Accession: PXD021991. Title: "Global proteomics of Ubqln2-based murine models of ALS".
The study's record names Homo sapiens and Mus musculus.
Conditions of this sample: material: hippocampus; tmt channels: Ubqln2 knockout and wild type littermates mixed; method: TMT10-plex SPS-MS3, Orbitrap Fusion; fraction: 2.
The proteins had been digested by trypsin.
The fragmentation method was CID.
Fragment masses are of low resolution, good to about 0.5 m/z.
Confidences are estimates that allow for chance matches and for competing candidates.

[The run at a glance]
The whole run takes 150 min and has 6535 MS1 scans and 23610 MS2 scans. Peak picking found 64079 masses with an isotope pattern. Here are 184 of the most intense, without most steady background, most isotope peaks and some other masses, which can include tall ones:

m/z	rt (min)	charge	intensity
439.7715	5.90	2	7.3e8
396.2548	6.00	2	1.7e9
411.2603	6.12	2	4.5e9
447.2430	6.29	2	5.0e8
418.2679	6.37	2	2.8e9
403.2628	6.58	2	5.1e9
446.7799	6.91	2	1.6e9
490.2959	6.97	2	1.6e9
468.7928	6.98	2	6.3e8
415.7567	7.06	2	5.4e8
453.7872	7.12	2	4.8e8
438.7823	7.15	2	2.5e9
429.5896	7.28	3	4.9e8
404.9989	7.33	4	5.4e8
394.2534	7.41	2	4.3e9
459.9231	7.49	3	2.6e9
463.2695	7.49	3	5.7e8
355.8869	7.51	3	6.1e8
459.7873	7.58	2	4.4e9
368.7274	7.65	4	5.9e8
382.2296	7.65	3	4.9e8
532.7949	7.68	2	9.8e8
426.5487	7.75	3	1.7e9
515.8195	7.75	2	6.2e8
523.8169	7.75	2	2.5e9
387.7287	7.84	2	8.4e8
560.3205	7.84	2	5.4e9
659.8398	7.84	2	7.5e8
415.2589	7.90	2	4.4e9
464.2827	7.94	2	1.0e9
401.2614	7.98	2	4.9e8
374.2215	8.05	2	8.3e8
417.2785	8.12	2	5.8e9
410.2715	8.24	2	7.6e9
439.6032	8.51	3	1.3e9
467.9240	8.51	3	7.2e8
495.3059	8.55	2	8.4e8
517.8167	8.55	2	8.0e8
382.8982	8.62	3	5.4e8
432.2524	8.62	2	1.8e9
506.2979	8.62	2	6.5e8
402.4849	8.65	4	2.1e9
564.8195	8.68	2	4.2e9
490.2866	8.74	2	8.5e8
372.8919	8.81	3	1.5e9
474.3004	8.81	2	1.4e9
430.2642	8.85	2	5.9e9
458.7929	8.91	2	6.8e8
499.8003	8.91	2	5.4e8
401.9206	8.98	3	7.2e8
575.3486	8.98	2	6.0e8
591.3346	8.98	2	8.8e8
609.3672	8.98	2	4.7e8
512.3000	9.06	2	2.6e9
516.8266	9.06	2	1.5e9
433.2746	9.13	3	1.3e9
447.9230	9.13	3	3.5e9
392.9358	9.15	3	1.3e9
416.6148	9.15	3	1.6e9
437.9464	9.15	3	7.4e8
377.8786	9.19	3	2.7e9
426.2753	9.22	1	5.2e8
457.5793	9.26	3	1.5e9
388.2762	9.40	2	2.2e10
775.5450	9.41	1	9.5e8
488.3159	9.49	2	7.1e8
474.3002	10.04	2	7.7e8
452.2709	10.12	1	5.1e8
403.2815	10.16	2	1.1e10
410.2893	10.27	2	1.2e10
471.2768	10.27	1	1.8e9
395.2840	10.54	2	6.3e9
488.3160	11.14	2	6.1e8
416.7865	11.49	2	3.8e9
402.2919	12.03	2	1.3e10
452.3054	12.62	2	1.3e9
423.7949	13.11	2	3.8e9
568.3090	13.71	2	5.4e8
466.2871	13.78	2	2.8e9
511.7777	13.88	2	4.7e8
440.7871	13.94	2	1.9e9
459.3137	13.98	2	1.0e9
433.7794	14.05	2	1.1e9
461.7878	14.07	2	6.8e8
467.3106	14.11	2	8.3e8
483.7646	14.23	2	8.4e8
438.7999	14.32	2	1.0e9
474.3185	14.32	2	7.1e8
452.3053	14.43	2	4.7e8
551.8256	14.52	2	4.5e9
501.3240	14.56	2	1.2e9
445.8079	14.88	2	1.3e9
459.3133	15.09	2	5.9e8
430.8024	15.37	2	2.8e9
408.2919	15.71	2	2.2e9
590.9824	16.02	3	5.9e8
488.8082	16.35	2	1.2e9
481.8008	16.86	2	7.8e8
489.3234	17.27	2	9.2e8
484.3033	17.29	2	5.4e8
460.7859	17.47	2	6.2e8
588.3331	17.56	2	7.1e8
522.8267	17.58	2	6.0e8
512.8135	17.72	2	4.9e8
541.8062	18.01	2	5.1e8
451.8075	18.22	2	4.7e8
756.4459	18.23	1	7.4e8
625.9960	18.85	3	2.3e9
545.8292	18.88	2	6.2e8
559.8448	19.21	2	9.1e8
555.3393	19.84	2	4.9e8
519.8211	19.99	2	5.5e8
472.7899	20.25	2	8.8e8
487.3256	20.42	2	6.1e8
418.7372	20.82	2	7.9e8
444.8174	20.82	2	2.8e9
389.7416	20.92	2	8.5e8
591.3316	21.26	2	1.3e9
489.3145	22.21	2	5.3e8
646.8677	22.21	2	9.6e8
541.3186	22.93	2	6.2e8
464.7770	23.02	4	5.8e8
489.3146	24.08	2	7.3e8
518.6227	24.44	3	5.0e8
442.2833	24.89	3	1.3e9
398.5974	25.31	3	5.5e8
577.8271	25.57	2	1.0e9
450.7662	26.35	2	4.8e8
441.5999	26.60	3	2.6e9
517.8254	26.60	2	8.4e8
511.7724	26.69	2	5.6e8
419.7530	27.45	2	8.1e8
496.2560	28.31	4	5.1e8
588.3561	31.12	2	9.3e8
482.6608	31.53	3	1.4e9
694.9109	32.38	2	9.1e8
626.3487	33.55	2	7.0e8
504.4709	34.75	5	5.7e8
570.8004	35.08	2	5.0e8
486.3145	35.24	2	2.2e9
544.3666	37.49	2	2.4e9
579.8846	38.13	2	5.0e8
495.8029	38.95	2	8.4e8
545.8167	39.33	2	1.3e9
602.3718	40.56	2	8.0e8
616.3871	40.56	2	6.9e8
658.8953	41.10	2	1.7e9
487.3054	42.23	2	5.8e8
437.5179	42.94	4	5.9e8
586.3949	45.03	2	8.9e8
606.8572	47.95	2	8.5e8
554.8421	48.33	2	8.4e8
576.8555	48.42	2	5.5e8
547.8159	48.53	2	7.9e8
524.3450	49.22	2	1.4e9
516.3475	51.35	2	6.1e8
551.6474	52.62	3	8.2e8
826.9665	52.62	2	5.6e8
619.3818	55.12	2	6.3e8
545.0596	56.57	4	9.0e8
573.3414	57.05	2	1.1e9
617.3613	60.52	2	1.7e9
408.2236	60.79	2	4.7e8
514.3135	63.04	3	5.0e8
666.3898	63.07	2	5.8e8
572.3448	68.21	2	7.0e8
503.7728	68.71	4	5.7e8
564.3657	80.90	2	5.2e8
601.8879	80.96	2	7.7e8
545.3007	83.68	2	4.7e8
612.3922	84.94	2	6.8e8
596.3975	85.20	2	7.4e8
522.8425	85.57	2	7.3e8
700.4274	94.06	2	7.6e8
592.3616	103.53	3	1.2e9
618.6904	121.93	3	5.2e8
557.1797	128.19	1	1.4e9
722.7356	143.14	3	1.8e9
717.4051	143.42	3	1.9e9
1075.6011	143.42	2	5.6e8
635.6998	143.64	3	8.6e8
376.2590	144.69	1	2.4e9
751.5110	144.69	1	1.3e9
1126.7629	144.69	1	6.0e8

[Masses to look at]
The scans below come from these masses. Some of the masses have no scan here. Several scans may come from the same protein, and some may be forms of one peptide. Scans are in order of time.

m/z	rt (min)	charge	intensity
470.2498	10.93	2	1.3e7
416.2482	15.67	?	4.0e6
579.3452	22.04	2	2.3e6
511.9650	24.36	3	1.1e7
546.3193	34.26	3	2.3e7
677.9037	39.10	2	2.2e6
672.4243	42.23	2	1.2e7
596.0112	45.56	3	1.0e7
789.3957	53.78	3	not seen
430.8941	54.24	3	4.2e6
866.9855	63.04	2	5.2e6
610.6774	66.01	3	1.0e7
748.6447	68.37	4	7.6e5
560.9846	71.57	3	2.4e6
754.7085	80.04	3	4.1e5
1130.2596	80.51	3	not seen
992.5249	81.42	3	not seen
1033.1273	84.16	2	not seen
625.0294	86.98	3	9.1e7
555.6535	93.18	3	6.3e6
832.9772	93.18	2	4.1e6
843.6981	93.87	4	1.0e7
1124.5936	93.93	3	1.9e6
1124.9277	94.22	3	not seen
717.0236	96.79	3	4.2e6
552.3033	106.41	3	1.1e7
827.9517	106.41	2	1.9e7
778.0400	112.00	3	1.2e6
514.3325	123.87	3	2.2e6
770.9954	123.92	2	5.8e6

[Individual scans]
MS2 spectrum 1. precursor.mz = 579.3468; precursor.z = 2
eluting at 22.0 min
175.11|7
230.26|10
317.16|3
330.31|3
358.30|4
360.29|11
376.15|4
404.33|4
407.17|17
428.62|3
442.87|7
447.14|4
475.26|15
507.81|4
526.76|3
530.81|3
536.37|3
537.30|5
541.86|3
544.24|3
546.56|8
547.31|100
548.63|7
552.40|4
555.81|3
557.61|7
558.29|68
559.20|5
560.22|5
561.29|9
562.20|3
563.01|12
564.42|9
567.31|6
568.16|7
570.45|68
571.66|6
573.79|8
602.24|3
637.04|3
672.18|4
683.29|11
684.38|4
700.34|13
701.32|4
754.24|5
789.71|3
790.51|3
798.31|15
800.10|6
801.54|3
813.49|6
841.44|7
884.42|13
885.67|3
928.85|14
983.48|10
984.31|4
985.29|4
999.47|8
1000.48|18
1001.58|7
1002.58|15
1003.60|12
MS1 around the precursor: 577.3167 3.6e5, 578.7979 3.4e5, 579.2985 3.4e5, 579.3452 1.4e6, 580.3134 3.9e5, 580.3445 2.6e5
Best match: [TMT6plex]-SSAPQLAVR
Match confidence: very strong
From: Proline rich 36 (Prr36, E9PV26)
Annotated peaks: 175.11 y1 | 317.16 b1 | 376.15 a2 | 404.33 b2 | 447.14 a3 | 475.26 b3 | 544.24 a4 | 570.45 p-H2O^2 | 683.29 y6 or b5-NH3 | 700.34 b5 | 701.32 b5 iso1 | 813.49 b6 | 841.44 y8 | 884.42 b7 | 983.48 b8 | 984.31 b8 iso1

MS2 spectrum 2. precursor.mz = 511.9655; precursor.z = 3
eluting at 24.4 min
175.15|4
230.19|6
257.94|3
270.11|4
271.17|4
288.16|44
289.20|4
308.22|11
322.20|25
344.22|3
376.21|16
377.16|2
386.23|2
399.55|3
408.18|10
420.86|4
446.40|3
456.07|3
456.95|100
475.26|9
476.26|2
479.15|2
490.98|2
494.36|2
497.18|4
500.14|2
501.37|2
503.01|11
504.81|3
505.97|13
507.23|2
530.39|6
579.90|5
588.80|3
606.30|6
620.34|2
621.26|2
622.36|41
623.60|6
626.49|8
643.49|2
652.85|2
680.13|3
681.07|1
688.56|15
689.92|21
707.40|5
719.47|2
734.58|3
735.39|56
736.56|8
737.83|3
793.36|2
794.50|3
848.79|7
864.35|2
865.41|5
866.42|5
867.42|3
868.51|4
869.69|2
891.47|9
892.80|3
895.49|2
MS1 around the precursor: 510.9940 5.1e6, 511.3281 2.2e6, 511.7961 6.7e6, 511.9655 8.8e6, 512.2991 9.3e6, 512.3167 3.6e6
Best match: [TMT6plex]-RQEPGDFVK[TMT6plex]
Match confidence: very strong
From: Gamma-aminobutyric acid receptor subunit alpha-3 (Gabra3, P26049)
Annotated peaks: 322.20 b3^2 | 376.21 y1 | 377.16 y1 iso1 | 386.23 b1 | 446.40 y6^2 | 456.95 b6^2 | 475.26 y2 | 476.26 y2 iso1 | 505.97 p-H2O^3 | 530.39 b7^2 | 579.90 b8^2 | 622.36 y3 | 643.49 b3 | 794.50 y5 | 891.47 y6

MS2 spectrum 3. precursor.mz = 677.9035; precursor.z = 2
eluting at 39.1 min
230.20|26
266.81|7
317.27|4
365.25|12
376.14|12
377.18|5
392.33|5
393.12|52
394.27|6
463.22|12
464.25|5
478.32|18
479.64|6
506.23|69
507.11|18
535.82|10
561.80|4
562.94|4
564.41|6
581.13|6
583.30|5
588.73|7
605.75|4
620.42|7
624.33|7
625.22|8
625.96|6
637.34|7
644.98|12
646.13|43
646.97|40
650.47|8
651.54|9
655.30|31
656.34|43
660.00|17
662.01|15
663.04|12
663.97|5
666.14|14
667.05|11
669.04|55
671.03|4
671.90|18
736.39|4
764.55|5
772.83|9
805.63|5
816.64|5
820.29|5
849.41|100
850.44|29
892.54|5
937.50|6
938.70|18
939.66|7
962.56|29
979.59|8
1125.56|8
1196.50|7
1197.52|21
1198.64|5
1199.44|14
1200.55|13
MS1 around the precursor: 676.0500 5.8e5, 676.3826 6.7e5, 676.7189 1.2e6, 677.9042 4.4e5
Best match: [TMT6plex]-YLPTSTSK[TMT6plex]
Match confidence: very strong
From: Vascular endothelial growth factor receptor 1 (Flt1, P35969)
Annotated peaks: 365.25 a1 | 376.14 y1 | 393.12 b1 | 394.27 b1 iso1 | 463.22 y2 | 478.32 a2 | 506.23 b2 | 507.11 b2 iso1 | 564.41 y3 | 669.04 p-H2O^2 | 849.41 y6 | 850.44 y6 iso1 | 892.54 b6 | 962.56 y7 | 979.59 b7

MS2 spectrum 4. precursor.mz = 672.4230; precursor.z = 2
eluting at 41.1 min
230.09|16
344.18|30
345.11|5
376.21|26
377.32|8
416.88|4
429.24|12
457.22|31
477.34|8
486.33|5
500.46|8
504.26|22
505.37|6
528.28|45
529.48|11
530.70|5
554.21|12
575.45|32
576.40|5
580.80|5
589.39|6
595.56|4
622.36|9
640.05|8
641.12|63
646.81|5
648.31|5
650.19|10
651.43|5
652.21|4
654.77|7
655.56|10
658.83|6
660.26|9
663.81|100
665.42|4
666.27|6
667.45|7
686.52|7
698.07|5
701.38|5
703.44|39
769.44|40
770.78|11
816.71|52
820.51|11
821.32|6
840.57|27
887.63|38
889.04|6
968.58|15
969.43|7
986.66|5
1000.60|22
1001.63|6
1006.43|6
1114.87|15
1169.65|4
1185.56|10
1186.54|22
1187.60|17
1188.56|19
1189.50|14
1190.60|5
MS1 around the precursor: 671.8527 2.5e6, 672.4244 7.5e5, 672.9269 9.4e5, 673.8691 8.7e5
Best match: [TMT6plex]-NLALQAQK[TMT6plex]
Match confidence: very strong
From: Tumor necrosis factor alpha-induced protein 8-like protein 3 (Tnfaip8l3, Q3TBL6)
Annotated peaks: 344.18 b1 | 376.21 y1 | 377.32 y1 iso1 | 429.24 a2 | 457.22 b2 | 486.33 y2-H2O | 500.46 a3 | 504.26 y2 | 505.37 y2 iso1 | 528.28 b3 | 575.45 y3 | 576.40 y3 iso1 | 663.81 p-H2O^2 | 703.44 y4 | 769.44 b5 | 816.71 y5 | 840.57 b6 | 887.63 y6 | 968.58 b7 | 969.43 b7 iso1 | 1000.60 y7 | 1001.63 y7 iso1

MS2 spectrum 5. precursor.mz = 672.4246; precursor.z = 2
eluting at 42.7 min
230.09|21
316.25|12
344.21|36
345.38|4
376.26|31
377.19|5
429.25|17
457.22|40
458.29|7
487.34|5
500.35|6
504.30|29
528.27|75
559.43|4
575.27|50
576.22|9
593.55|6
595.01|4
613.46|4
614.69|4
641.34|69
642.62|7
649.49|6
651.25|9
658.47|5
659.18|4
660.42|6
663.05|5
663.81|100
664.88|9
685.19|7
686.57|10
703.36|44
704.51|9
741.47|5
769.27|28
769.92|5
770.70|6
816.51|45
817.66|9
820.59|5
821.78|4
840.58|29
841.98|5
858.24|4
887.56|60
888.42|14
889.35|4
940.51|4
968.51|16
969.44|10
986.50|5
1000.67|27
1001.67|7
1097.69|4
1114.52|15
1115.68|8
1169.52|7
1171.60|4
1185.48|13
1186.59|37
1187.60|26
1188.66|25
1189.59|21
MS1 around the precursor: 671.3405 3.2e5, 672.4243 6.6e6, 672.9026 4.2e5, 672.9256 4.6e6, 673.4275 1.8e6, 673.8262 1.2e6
Same precursor as scan 4, but 2 min later. Shared peaks include scan 4's b7, y1, y2, y3, y4, y5, y6 and y7.
Best match: [TMT6plex]-NLALQAQK[TMT6plex]
Match confidence: very strong
From: Tumor necrosis factor alpha-induced protein 8-like protein 3 (Tnfaip8l3, Q3TBL6)
Annotated peaks: 316.25 a1 | 344.21 b1 | 376.26 y1 | 377.19 y1 iso1 | 429.25 a2 | 457.22 b2 | 458.29 b2 iso1 | 487.34 y2-NH3 | 500.35 a3 | 504.30 y2 | 528.27 b3 | 575.27 y3 | 576.22 y3 iso1 | 613.46 a4 | 641.34 b4 | 663.81 p-H2O^2 | 703.36 y4 | 704.51 y4 iso1 | 741.47 a5 | 816.51 y5 | 817.66 y5 iso1 | 840.58 b6 | 887.56 y6 | 888.42 y6 iso1 | 940.51 a7 | 968.51 b7 | 969.44 b7 iso1 | 1000.67 y7 | 1001.67 y7 iso1

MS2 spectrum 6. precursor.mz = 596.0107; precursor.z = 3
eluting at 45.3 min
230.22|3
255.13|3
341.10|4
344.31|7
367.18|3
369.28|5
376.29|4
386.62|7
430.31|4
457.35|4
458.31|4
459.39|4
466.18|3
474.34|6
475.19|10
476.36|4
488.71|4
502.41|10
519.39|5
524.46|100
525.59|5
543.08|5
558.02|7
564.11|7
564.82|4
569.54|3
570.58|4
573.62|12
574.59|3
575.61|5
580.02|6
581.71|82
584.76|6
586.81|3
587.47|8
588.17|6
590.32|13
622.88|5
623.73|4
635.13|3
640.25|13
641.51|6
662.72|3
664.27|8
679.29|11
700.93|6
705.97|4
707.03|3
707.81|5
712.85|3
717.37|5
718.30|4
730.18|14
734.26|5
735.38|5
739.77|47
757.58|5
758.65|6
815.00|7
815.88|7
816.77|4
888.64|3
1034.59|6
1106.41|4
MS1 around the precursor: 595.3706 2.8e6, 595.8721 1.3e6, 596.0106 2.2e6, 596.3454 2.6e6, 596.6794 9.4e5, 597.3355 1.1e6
Best match: [TMT6plex]-RPPTPGPDVPITGPR
Match confidence: very strong
From: Proline rich 36 (Prr36, E9PV26)
Annotated peaks: 430.31 y4 | 524.46 b8^2 | 573.62 b9^2 | 590.32 p-H2O^3 | 640.25 y6 | 679.29 b11^2 | 700.93 y14^2 | 739.77 y7

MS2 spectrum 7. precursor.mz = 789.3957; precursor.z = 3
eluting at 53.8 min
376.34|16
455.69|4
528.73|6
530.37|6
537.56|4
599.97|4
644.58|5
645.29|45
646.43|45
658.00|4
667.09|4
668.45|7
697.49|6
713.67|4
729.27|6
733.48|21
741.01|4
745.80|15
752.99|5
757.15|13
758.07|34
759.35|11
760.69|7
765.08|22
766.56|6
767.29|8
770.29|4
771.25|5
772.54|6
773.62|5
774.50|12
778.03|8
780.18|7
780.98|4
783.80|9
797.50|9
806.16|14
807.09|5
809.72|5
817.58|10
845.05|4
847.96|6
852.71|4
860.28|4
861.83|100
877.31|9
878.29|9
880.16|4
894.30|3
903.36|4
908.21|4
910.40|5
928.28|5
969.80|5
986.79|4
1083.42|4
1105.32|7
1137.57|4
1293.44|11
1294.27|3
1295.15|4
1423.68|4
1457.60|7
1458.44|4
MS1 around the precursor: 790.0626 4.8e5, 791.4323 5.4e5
Best match: [TMT6plex]-ISTSN[Deamidated]GSPGFDYHQPGDK[TMT6plex]
Match confidence: strong
From: Kalirin (Kalrn, A2CG49)
Annotated peaks: 376.34 y1 | 455.69 y6^2 | 645.29 y4 | 668.45 y9^2 | 733.48 b5 | 745.80 y11^2 | 797.50 b13^2 | 817.58 y13^2 | 860.28 b7-NH3 | 861.83 b14^2 | 877.31 b7 | 910.40 y6 | 1293.44 b11 | 1294.27 b11 iso1

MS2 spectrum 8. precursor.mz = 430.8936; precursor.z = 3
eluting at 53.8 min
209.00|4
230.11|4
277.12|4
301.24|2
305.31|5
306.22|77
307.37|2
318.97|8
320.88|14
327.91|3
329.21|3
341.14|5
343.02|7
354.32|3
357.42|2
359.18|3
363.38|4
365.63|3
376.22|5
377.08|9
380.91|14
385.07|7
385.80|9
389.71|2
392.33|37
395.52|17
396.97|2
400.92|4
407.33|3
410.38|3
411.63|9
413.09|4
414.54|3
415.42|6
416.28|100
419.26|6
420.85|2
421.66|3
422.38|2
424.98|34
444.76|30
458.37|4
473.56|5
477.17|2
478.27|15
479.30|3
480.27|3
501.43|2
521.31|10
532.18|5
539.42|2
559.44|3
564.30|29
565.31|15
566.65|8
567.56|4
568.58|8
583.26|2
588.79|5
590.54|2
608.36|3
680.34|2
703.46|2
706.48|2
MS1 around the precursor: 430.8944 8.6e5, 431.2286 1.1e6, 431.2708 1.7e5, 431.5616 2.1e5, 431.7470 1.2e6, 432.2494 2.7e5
Best match: no reliable match

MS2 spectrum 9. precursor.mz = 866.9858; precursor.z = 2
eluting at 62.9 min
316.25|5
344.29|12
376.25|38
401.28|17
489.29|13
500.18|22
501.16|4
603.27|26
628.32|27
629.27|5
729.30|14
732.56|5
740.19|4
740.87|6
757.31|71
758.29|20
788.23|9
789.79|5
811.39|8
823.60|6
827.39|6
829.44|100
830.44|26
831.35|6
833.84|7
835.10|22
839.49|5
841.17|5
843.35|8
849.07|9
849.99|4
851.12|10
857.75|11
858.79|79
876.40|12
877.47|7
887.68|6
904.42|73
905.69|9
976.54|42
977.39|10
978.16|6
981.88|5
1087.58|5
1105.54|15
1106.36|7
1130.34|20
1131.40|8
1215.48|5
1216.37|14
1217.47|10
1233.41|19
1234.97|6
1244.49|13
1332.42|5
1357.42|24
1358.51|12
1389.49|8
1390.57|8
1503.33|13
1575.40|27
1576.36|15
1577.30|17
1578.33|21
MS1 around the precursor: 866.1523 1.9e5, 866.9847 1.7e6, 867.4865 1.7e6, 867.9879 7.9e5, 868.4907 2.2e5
Best match: [TMT6plex]-NGVQEFPENIK[TMT6plex]
Match confidence: very strong
From: Leucine-rich repeat-containing protein 7 (Lrrc7, Q80TE7)
Annotated peaks: 316.25 a1 | 344.29 b1 | 376.25 y1 | 401.28 b2 | 489.29 y2 | 500.18 b3 | 501.16 b3 iso1 | 603.27 y3 | 628.32 b4 | 629.27 b4 iso1 | 729.30 a5 | 732.56 y4 | 740.19 b5-NH3 | 757.31 b5 | 758.29 b5 iso1 | 811.39 y5-H2O | 829.44 y5 | 830.44 y5 iso1 | 857.75 p-H2O^2 | 858.79 p-NH3^2 | 876.40 a6 | 904.42 b6 | 976.54 y6 | 977.39 y6 iso1 | 1087.58 y7-H2O | 1105.54 y7 | 1106.36 y7 iso1 | 1215.48 y8-H2O | 1244.49 b9

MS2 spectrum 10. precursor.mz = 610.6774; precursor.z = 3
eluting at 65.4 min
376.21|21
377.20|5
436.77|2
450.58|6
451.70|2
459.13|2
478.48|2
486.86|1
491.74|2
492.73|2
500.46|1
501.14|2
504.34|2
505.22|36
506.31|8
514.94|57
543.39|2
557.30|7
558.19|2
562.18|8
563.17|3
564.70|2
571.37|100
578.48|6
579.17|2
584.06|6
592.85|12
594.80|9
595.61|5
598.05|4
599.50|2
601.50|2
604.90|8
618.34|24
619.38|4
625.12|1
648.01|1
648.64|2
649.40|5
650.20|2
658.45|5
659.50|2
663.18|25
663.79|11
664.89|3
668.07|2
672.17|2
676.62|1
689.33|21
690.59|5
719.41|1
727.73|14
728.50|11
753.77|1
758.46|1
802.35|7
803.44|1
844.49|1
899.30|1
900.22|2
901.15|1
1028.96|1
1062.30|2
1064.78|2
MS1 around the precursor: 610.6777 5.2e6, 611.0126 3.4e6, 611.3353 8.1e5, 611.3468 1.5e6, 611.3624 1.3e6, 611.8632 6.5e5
Best match: [TMT6plex]-EHEQFQLAIEK[TMT6plex]
Match confidence: very strong
From: Kalirin (Kalrn, A2CG49)
Annotated peaks: 376.21 y1 | 450.58 b5^2 | 505.22 y2 | 506.31 y2 iso1 | 514.94 b6^2 | 562.18 b7-H2O^2 | 571.37 b7^2 | 594.80 y8-NH3^2 or y8-H2O^2 | 604.90 p-H2O^3 | 618.34 y3 | 619.38 y3 iso1 | 663.18 b9^2 | 689.33 y4 | 802.35 y5 | 803.44 y5 iso1 | 900.22 b5 | 901.15 b5 iso1

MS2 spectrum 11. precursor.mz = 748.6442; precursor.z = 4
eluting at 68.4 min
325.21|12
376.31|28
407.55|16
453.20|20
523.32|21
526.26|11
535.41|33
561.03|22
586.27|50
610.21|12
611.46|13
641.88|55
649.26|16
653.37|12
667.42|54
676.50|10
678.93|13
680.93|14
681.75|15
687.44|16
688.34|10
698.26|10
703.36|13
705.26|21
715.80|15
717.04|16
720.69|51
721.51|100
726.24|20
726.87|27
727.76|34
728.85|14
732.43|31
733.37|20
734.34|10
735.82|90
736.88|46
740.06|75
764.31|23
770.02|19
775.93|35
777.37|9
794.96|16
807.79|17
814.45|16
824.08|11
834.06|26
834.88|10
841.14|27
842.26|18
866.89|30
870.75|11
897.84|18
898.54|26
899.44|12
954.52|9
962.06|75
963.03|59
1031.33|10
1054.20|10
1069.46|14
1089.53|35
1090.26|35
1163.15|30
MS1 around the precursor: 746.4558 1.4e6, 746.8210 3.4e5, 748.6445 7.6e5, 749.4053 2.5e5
Best match: [TMT6plex]-TTSFAESC[Carbamidomethyl]K[TMT6plex]PVQQPSAFGSM[Oxidation]K[TMT6plex]
Match confidence: very strong
From: Glycogen synthase kinase-3 beta (Gsk3b, Q9WV60)
Annotated peaks: 376.31 y1 | 523.32 y2 | 535.41 y8^2 | 610.21 y3 | 667.42 y4 | 735.82 b9^2 | 814.45 y5 | 834.06 b11^2 | 954.52 y7-H2O | 962.06 b13^2 | 1054.20 b15^2 | 1069.46 y8 | 1089.53 b16^2 | 1163.15 b17^2

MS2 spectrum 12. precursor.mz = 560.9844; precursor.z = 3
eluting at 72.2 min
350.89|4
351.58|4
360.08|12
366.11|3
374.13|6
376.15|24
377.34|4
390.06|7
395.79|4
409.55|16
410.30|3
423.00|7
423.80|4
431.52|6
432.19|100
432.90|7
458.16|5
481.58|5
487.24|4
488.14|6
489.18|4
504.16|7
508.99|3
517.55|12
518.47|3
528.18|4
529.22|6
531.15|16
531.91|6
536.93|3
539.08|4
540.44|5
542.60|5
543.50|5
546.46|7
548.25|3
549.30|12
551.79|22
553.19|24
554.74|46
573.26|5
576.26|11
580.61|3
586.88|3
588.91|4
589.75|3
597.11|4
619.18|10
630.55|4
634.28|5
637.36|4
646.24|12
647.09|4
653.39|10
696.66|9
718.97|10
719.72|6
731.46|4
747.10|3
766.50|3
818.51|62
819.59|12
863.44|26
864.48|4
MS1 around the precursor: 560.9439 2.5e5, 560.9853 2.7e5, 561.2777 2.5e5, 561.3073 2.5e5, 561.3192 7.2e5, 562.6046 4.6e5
Best match: [TMT6plex]-QITM[Oxidation]VPFDQK[TMT6plex]
Match confidence: very strong
From: Rho GTPase-activating protein 26 (Arhgap26, Q6ZQ82)
Annotated peaks: 360.08 b4^2 | 376.15 y1 | 377.34 y1 iso1 | 409.55 b5^2 | 432.19 y5^2 | 504.16 y2 | 619.18 y3 | 653.39 b9^2 or y9-H2O^2 | 818.51 b5 | 819.59 b5 iso1 | 863.44 y5 | 864.48 y5 iso1

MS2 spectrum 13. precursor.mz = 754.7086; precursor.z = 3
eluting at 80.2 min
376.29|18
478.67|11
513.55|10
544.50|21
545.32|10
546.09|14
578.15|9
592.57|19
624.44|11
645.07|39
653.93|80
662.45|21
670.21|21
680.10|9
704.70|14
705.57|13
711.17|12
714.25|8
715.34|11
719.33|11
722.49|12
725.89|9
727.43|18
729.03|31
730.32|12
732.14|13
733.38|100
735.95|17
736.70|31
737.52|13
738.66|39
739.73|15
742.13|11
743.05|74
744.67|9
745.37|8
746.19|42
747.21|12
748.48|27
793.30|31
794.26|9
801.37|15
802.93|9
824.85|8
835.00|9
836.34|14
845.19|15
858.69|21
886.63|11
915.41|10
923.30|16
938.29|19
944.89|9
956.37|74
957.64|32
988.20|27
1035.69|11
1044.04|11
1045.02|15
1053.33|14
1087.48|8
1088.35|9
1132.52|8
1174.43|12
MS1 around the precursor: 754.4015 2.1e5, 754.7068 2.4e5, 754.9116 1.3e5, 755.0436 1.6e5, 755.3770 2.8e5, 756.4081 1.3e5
Best match: [TMT6plex]-TPSFMYPQGTSSSQM[Oxidation]VLR
Match confidence: strong
From: Neurofascin (Nfasc, Q810U3)
Annotated peaks: 653.93 y12^2 | 662.45 y5 or b4 | 670.21 b10^2 | 793.30 b5 | 794.26 b5 iso1 | 836.34 y7 | 923.30 y8 | 938.29 b15^2 or b6-H2O | 956.37 b6 | 988.20 b16^2 | 1053.33 b7

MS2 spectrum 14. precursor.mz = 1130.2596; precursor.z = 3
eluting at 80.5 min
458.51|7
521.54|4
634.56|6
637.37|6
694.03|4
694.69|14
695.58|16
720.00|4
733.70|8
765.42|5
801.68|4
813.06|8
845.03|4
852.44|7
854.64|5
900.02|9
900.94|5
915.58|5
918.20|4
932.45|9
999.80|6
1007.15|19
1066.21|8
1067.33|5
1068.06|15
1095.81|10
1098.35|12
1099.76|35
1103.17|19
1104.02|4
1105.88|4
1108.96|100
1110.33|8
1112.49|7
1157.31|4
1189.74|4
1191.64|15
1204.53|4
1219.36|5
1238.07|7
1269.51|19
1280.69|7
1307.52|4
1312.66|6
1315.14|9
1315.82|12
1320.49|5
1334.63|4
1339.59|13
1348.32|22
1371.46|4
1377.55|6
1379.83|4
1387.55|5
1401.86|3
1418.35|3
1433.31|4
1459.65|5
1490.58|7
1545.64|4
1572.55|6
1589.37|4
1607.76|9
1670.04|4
Best match: [TMT6plex]-ANGNPK[TMT6plex]PTVQWM[Oxidation]VNGEPLQ[Deamidated]SAPPNPNR
Match confidence: moderate
Lower-ranked matches: [TMT6plex]-AN[Deamidated]GNPK[TMT6plex]PTVQWM[Oxidation]VNGEPLQSAPPNPNR, very weak
From: Neurofascin (Nfasc, Q810U3), if the peptide is right
Annotated peaks (first sequence): 765.42 y7 | 852.44 y8 | 900.02 b12^2 | 1099.76 b16^2 | 1191.64 y11 | 1269.51 b19^2 | 1312.66 b20^2 | 1339.59 b21-H2O^2 or b21-NH3^2 | 1348.32 b21^2 | 1377.55 y13 | 1607.76 b26^2

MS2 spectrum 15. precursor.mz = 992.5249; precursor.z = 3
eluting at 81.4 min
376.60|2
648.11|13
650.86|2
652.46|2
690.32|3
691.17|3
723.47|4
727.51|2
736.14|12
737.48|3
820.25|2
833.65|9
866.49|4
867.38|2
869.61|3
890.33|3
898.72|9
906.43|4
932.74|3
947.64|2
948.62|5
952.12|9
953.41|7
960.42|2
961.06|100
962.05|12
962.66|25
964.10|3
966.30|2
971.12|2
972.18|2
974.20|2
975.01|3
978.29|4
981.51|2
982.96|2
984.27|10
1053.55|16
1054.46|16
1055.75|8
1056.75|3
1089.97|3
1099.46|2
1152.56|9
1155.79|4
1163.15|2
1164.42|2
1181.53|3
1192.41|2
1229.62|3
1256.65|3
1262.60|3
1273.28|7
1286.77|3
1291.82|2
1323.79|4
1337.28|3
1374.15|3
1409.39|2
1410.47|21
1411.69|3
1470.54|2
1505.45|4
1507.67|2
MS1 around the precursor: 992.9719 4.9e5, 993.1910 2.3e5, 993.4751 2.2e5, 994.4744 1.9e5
Relative to scan 11, the neutral mass is about 15.99 Da lighter. The peaks in common include scan 11's b9^2, b11^2 and b17^2. Shifted by that mass: scan 11's y8 to 1053.55.
Best match: [TMT6plex]-TTSFAESC[Carbamidomethyl]K[TMT6plex]PVQQPSAFGSMK[TMT6plex]
Match confidence: very strong
From: Glycogen synthase kinase-3 beta (Gsk3b, Q9WV60)
Annotated peaks: 736.14 b9^2 | 737.48 b5 | 833.65 b11^2 | 866.49 b6 | 867.38 b6 iso1 | 869.61 y6 | 953.41 b7 | 1053.55 y8 | 1055.75 y15^2 | 1155.79 y17^2 | 1163.15 b17^2 | 1181.53 y9

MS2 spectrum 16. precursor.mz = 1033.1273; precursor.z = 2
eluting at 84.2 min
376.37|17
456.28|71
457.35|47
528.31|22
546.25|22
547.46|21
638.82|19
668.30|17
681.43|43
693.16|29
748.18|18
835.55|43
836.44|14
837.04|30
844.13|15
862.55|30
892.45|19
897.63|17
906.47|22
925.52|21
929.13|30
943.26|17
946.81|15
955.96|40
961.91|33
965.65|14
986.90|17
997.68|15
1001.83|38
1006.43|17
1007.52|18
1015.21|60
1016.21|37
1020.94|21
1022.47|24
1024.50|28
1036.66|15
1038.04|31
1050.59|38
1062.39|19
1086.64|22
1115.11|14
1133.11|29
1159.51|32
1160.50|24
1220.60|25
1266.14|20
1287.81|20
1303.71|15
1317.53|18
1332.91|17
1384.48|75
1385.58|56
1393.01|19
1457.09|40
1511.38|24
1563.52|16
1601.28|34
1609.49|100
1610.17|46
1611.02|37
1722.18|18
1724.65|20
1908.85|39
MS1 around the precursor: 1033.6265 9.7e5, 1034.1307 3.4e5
Best match: [TMT6plex]-ILPQPQGAPVSTTVAK[TMT6plex]
Match confidence: very strong
From: RIMS-binding protein 2 (Rimbp2, Q80U40)
Annotated peaks: 376.37 y1 | 456.28 b2 | 528.31 y3-H2O | 546.25 y3 | 681.43 b4 | 693.16 y12^2 | 748.18 y5 or y13-H2O^2 | 835.55 y6 | 836.44 y6 iso1 | 906.47 b6 | 1159.51 y10 | 1160.50 y10 iso1 | 1287.81 y11 | 1317.53 b11 | 1384.48 y12 | 1385.58 y12 iso1 | 1610.17 y14 | 1611.02 y14 iso1

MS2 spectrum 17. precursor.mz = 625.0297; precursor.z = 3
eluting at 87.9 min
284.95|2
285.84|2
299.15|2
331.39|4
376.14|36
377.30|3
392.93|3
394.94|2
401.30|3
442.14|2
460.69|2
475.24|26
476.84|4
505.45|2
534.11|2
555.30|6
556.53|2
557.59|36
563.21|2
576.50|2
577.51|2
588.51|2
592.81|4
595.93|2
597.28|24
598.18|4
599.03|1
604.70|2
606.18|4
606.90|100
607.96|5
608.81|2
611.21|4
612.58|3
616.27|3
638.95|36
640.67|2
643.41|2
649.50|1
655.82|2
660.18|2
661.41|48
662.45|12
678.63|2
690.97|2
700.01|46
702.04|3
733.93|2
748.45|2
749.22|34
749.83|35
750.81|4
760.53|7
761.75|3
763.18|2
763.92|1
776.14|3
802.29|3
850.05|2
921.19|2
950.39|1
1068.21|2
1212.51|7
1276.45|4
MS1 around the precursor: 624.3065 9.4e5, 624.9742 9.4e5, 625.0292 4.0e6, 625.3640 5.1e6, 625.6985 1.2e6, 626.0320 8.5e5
Best match: [TMT6plex]-GNPVPQQYVWVK[TMT6plex]
Match confidence: very strong
From: Cell adhesion molecule 3 (Cadm3, Q99N28)
Annotated peaks: 331.39 y3^2 | 376.14 y1 | 377.30 y1 iso1 | 401.30 b2 | 475.24 y2 | 557.59 b8^2 | 597.28 b4 | 598.18 b4 iso1 | 606.90 b9^2 | 638.95 y8^2 | 643.41 y3-H2O | 661.41 y3 | 662.45 y3 iso1 | 700.01 b10^2 | 749.83 b11^2 | 760.53 y4 | 1212.51 b9 | 1276.45 y8

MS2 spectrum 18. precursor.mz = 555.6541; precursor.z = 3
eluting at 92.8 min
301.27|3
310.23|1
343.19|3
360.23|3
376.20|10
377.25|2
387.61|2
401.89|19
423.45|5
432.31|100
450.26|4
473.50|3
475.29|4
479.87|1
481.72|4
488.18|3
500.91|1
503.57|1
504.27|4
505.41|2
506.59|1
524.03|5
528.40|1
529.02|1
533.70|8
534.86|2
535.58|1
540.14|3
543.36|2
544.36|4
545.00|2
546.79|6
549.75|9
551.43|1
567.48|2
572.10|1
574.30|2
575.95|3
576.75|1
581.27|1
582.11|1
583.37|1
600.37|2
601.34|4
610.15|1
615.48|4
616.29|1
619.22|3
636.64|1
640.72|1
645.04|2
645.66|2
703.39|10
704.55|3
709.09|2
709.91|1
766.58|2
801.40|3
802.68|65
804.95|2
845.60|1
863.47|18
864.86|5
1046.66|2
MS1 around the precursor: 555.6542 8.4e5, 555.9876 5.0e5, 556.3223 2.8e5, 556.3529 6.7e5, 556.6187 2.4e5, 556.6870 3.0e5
Compared with scan 12, the neutral mass is about 15.99 Da lighter. The peaks in common include scan 12's y1, y2, y3, y5 and y5^2. Shifted by that mass, divided by the ion's charge: that scan's b5^2 to 401.89.
Best match: [TMT6plex]-QITMVPFDQK[TMT6plex]
Match confidence: very strong
From: Rho GTPase-activating protein 26 (Arhgap26, Q6ZQ82)
Annotated peaks: 376.20 y1 | 377.25 y1 iso1 | 401.89 b5^2 | 432.31 y5^2 | 450.26 b6^2 | 481.72 y6^2 | 504.27 y2 | 505.41 y2 iso1 | 544.36 a3 | 549.75 p-H2O^3 | 601.34 y3-H2O | 619.22 y3 | 703.39 b4 | 704.55 b4 iso1 | 863.47 y5

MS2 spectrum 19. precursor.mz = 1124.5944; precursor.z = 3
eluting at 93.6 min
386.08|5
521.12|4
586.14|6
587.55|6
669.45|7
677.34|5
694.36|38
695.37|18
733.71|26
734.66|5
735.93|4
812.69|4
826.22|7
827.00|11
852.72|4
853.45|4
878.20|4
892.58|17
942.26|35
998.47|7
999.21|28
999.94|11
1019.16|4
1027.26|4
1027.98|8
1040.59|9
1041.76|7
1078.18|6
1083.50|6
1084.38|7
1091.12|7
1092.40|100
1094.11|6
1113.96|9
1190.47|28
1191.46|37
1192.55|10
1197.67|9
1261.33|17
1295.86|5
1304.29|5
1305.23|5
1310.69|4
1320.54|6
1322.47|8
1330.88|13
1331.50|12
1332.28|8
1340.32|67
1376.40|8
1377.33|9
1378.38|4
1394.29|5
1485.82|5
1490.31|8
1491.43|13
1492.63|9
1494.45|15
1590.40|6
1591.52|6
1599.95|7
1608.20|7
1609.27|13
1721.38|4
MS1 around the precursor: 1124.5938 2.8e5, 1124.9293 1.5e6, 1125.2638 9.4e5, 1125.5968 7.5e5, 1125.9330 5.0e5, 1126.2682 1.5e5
Best match: [TMT6plex]-ANGNPK[TMT6plex]PTVQWMVNGEPLQSAPPNPNR
Match confidence: very strong
From: Neurofascin (Nfasc, Q810U3)
Annotated peaks: 386.08 y3 | 586.14 b4 | 669.45 b9^2 | 677.34 y6-NH3 | 694.36 y6 | 695.37 y6 iso1 | 733.71 b10^2 | 998.47 b14^2 | 1027.26 b15^2 | 1040.59 b6 | 1041.76 b6 iso1 | 1190.47 y11 | 1304.29 b20^2 | 1330.88 b21-H2O^2 | 1590.40 b26-H2O^2

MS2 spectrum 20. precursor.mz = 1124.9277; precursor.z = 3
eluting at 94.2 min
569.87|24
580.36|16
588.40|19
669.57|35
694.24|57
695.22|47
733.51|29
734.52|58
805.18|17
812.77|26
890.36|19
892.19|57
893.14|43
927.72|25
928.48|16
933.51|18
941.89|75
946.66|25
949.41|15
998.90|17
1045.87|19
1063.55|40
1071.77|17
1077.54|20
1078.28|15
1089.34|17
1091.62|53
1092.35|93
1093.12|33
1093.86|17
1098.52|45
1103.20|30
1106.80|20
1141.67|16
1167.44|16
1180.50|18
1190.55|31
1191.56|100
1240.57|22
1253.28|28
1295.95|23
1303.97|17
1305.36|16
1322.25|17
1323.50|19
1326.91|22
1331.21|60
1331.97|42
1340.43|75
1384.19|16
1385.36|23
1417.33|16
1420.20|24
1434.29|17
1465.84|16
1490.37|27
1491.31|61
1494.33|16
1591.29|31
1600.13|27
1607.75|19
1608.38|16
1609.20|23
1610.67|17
Best match: [TMT6plex]-ANGNPK[TMT6plex]PTVQWMVNGEPLQ[Deamidated]SAPPNPNR
Match confidence: very weak
Lower-ranked matches: [TMT6plex]-ANGNPK[TMT6plex]PTVQWMVN[Deamidated]GEPLQSAPPNPNR, very weak; [TMT6plex]-ANGNPK[TMT6plex]PTVQWMVNGEPLQSAPPN[Deamidated]PNR, very weak
From: Neurofascin (Nfasc, Q810U3), if the peptide is right
Annotated peaks (first sequence): 669.57 b9^2 | 694.24 y6 | 733.51 b10^2 | 892.19 b12^2 | 941.89 b13^2 | 998.90 b14^2 | 1077.54 y10-NH3 | 1091.62 b16^2 | 1167.44 y21^2 | 1191.56 y11 | 1331.21 b21-H2O^2 | 1340.43 b21^2 | 1465.84 b10 | 1494.33 b24^2 | 1600.13 b26^2

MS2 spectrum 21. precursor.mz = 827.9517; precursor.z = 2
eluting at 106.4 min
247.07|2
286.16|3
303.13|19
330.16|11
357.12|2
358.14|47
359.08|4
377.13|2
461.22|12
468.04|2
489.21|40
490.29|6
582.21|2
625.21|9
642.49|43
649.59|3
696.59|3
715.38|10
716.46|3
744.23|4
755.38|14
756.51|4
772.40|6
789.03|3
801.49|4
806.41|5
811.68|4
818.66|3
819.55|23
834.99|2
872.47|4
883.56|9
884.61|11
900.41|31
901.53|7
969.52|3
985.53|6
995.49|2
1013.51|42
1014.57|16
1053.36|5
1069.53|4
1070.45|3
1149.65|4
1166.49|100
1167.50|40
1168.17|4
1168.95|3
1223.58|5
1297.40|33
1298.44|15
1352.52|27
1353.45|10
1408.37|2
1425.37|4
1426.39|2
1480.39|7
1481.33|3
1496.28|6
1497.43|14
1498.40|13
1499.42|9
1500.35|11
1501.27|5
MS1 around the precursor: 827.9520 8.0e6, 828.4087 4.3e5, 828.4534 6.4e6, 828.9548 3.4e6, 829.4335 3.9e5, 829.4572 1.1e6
Best match: [TMT6plex]-QMPWQLPLEQR
Match confidence: very strong
From: RIMS-binding protein 2 (Rimbp2, Q80U40)
Annotated peaks: 286.16 y2-NH3 | 303.13 y2 | 330.16 a1 | 358.14 b1 | 359.08 b1 iso1 | 461.22 a2 | 489.21 b2 | 490.29 b2 iso1 | 625.21 y5-NH3 | 642.49 y5 | 755.38 y6 | 756.51 y6 iso1 | 772.40 b4 | 872.47 a5 | 883.56 y7 | 900.41 b5 | 901.53 b5 iso1 | 985.53 a6 | 995.49 b6-H2O | 1013.51 b6 | 1014.57 b6 iso1 | 1069.53 y8 | 1070.45 y8 iso1 | 1166.49 y9 | 1167.50 y9 iso1 | 1223.58 b8 | 1352.52 b9 | 1353.45 b9 iso1

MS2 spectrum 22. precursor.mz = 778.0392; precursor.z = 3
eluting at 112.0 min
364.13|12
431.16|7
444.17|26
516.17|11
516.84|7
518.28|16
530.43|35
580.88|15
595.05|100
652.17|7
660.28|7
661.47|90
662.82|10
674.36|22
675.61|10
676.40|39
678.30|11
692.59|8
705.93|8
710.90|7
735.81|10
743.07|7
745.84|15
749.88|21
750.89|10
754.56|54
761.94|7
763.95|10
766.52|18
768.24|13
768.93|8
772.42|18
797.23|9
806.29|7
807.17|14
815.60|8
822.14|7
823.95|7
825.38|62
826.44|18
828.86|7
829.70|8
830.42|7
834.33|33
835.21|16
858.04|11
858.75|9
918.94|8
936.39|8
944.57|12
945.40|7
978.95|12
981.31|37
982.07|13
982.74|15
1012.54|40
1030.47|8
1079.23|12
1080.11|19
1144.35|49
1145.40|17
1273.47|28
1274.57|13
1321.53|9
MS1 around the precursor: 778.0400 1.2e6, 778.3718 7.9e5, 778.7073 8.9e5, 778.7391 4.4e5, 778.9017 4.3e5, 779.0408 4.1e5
Best match: [TMT6plex]-VDFSFPHEYFC[Carbamidomethyl]GVSNAAR
Match confidence: very strong
From: Kalirin (Kalrn, A2CG49)
Annotated peaks: 431.16 y4 | 444.17 b2 | 518.28 y5 | 530.43 b7^2 | 595.05 b8^2 | 660.28 b4-H2O | 674.36 y7 | 676.40 b9^2 | 678.30 b4 | 705.93 y12^2 | 749.88 b10^2 | 754.56 y13^2 | 825.38 b5 | 826.44 b5 iso1 | 829.70 b11^2 | 834.33 y8 | 835.21 y8 iso1 | 858.75 b12^2 | 981.31 y9 | 1144.35 y10 | 1145.40 y10 iso1 | 1273.47 y11 | 1274.57 y11 iso1

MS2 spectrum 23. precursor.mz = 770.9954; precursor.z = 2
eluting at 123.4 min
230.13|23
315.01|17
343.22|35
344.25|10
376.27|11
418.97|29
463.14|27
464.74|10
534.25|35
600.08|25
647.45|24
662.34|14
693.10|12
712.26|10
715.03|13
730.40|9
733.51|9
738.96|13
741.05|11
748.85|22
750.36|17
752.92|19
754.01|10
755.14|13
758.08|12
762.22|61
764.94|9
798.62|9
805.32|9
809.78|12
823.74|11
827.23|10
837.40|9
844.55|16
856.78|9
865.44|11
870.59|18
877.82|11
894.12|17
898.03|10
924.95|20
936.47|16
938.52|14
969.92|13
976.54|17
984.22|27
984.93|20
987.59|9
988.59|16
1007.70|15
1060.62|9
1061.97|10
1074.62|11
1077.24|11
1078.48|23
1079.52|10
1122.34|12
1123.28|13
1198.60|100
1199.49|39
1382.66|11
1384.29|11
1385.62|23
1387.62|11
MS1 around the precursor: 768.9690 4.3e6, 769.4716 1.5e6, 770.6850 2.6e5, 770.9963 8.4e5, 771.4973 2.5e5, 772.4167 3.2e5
Best match: [TMT6plex]-LPLNNLLASK[TMT6plex]
Match confidence: very strong
From: Gamma-aminobutyric acid receptor subunit alpha-3 (Gabra3, P26049) (or a close relative)
Annotated peaks: 315.01 a1 | 343.22 b1 | 376.27 y1 | 463.14 y2 | 534.25 y3 | 647.45 y4 | 762.22 p-H2O^2 | 988.59 y7 | 1007.70 b7 | 1060.62 b8-H2O | 1078.48 b8 | 1079.52 b8 iso1 | 1198.60 y9 | 1199.49 y9 iso1

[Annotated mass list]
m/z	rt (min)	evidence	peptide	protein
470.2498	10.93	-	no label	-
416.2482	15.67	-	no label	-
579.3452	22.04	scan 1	[TMT6plex]-SSAPQLAVR	Prr36
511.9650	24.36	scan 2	[TMT6plex]-RQEPGDFVK[TMT6plex]	Gabra3
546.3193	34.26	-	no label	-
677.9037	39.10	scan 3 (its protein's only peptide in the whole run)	[TMT6plex]-YLPTSTSK[TMT6plex]	Flt1 (rests on one peptide)
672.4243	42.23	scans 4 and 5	[TMT6plex]-NLALQAQK[TMT6plex]	Tnfaip8l3
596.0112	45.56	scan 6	[TMT6plex]-RPPTPGPDVPITGPR	Prr36
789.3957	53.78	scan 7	[TMT6plex]-ISTSN[Deamidated]GSPGFDYHQPGDK[TMT6plex]	Kalrn
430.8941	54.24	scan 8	no label	-
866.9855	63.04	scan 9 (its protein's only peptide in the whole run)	[TMT6plex]-NGVQEFPENIK[TMT6plex]	Lrrc7 (rests on one peptide)
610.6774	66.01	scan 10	[TMT6plex]-EHEQFQLAIEK[TMT6plex]	Kalrn
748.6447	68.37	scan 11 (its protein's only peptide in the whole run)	[TMT6plex]-TTSFAESC[Carbamidomethyl]K[TMT6plex]PVQQPSAFGSM[Oxidation]K[TMT6plex]	Gsk3b (rests on one peptide)
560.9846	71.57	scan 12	[TMT6plex]-QITM[Oxidation]VPFDQK[TMT6plex]	Arhgap26
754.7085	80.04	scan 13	[TMT6plex]-TPSFMYPQGTSSSQM[Oxidation]VLR	Nfasc
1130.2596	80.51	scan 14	[TMT6plex]-ANGNPK[TMT6plex]PTVQWM[Oxidation]VNGEPLQ[Deamidated]SAPPNPNR (uncertain)	Nfasc, if the peptide is right
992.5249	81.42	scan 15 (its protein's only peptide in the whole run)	[TMT6plex]-TTSFAESC[Carbamidomethyl]K[TMT6plex]PVQQPSAFGSMK[TMT6plex]	Gsk3b (rests on one peptide)
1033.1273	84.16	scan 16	[TMT6plex]-ILPQPQGAPVSTTVAK[TMT6plex]	Rimbp2
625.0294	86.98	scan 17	[TMT6plex]-GNPVPQQYVWVK[TMT6plex]	Cadm3
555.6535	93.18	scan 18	[TMT6plex]-QITMVPFDQK[TMT6plex]	Arhgap26
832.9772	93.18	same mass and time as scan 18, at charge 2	[TMT6plex]-QITMVPFDQK[TMT6plex]	Arhgap26
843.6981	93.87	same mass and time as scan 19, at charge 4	[TMT6plex]-ANGNPK[TMT6plex]PTVQWMVNGEPLQSAPPNPNR	Nfasc
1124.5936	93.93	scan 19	[TMT6plex]-ANGNPK[TMT6plex]PTVQWMVNGEPLQSAPPNPNR	Nfasc
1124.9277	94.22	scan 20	[TMT6plex]-ANGNPK[TMT6plex]PTVQWMVNGEPLQ[Deamidated]SAPPNPNR (only a guess)	Nfasc, if the peptide is right
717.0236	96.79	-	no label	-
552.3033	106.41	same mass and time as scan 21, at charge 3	[TMT6plex]-QMPWQLPLEQR	Rimbp2
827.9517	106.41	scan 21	[TMT6plex]-QMPWQLPLEQR	Rimbp2
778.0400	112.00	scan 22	[TMT6plex]-VDFSFPHEYFC[Carbamidomethyl]GVSNAAR	Kalrn
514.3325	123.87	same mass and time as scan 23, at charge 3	[TMT6plex]-LPLNNLLASK[TMT6plex]	Gabra3 (or a close relative)
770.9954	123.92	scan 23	[TMT6plex]-LPLNNLLASK[TMT6plex]	Gabra3 (or a close relative)

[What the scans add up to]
- Scans 1 and 6: 2 peptides of Proline rich 36 (Prr36, E9PV26). These scans cover residues 829-843 and 915-923 of its 1098 residues.
- Scans 2 and 23: 2 peptides of Gamma-aminobutyric acid receptor subunit alpha-3 (Gabra3, P26049). These scans cover residues 34-42 and 136-145 of its 492 residues. 1 of the peptides could also come from a close relative.
- Scans 7, 10 and 22: 3 peptides of Kalirin (Kalrn, A2CG49). These scans cover residues 914-924, 2262-2279 and 2867-2884 of its 2964 residues.
- Scans 13 and 19: 2 peptides of Neurofascin (Nfasc, Q810U3). These scans cover residues 243-260 and 360-386 of its 1240 residues. Scans 14 and 20 may belong here too.
- Scans 16 and 21: 2 peptides of RIMS-binding protein 2 (Rimbp2, Q80U40). These scans cover residues 474-484 and 671-686 of its 1072 residues.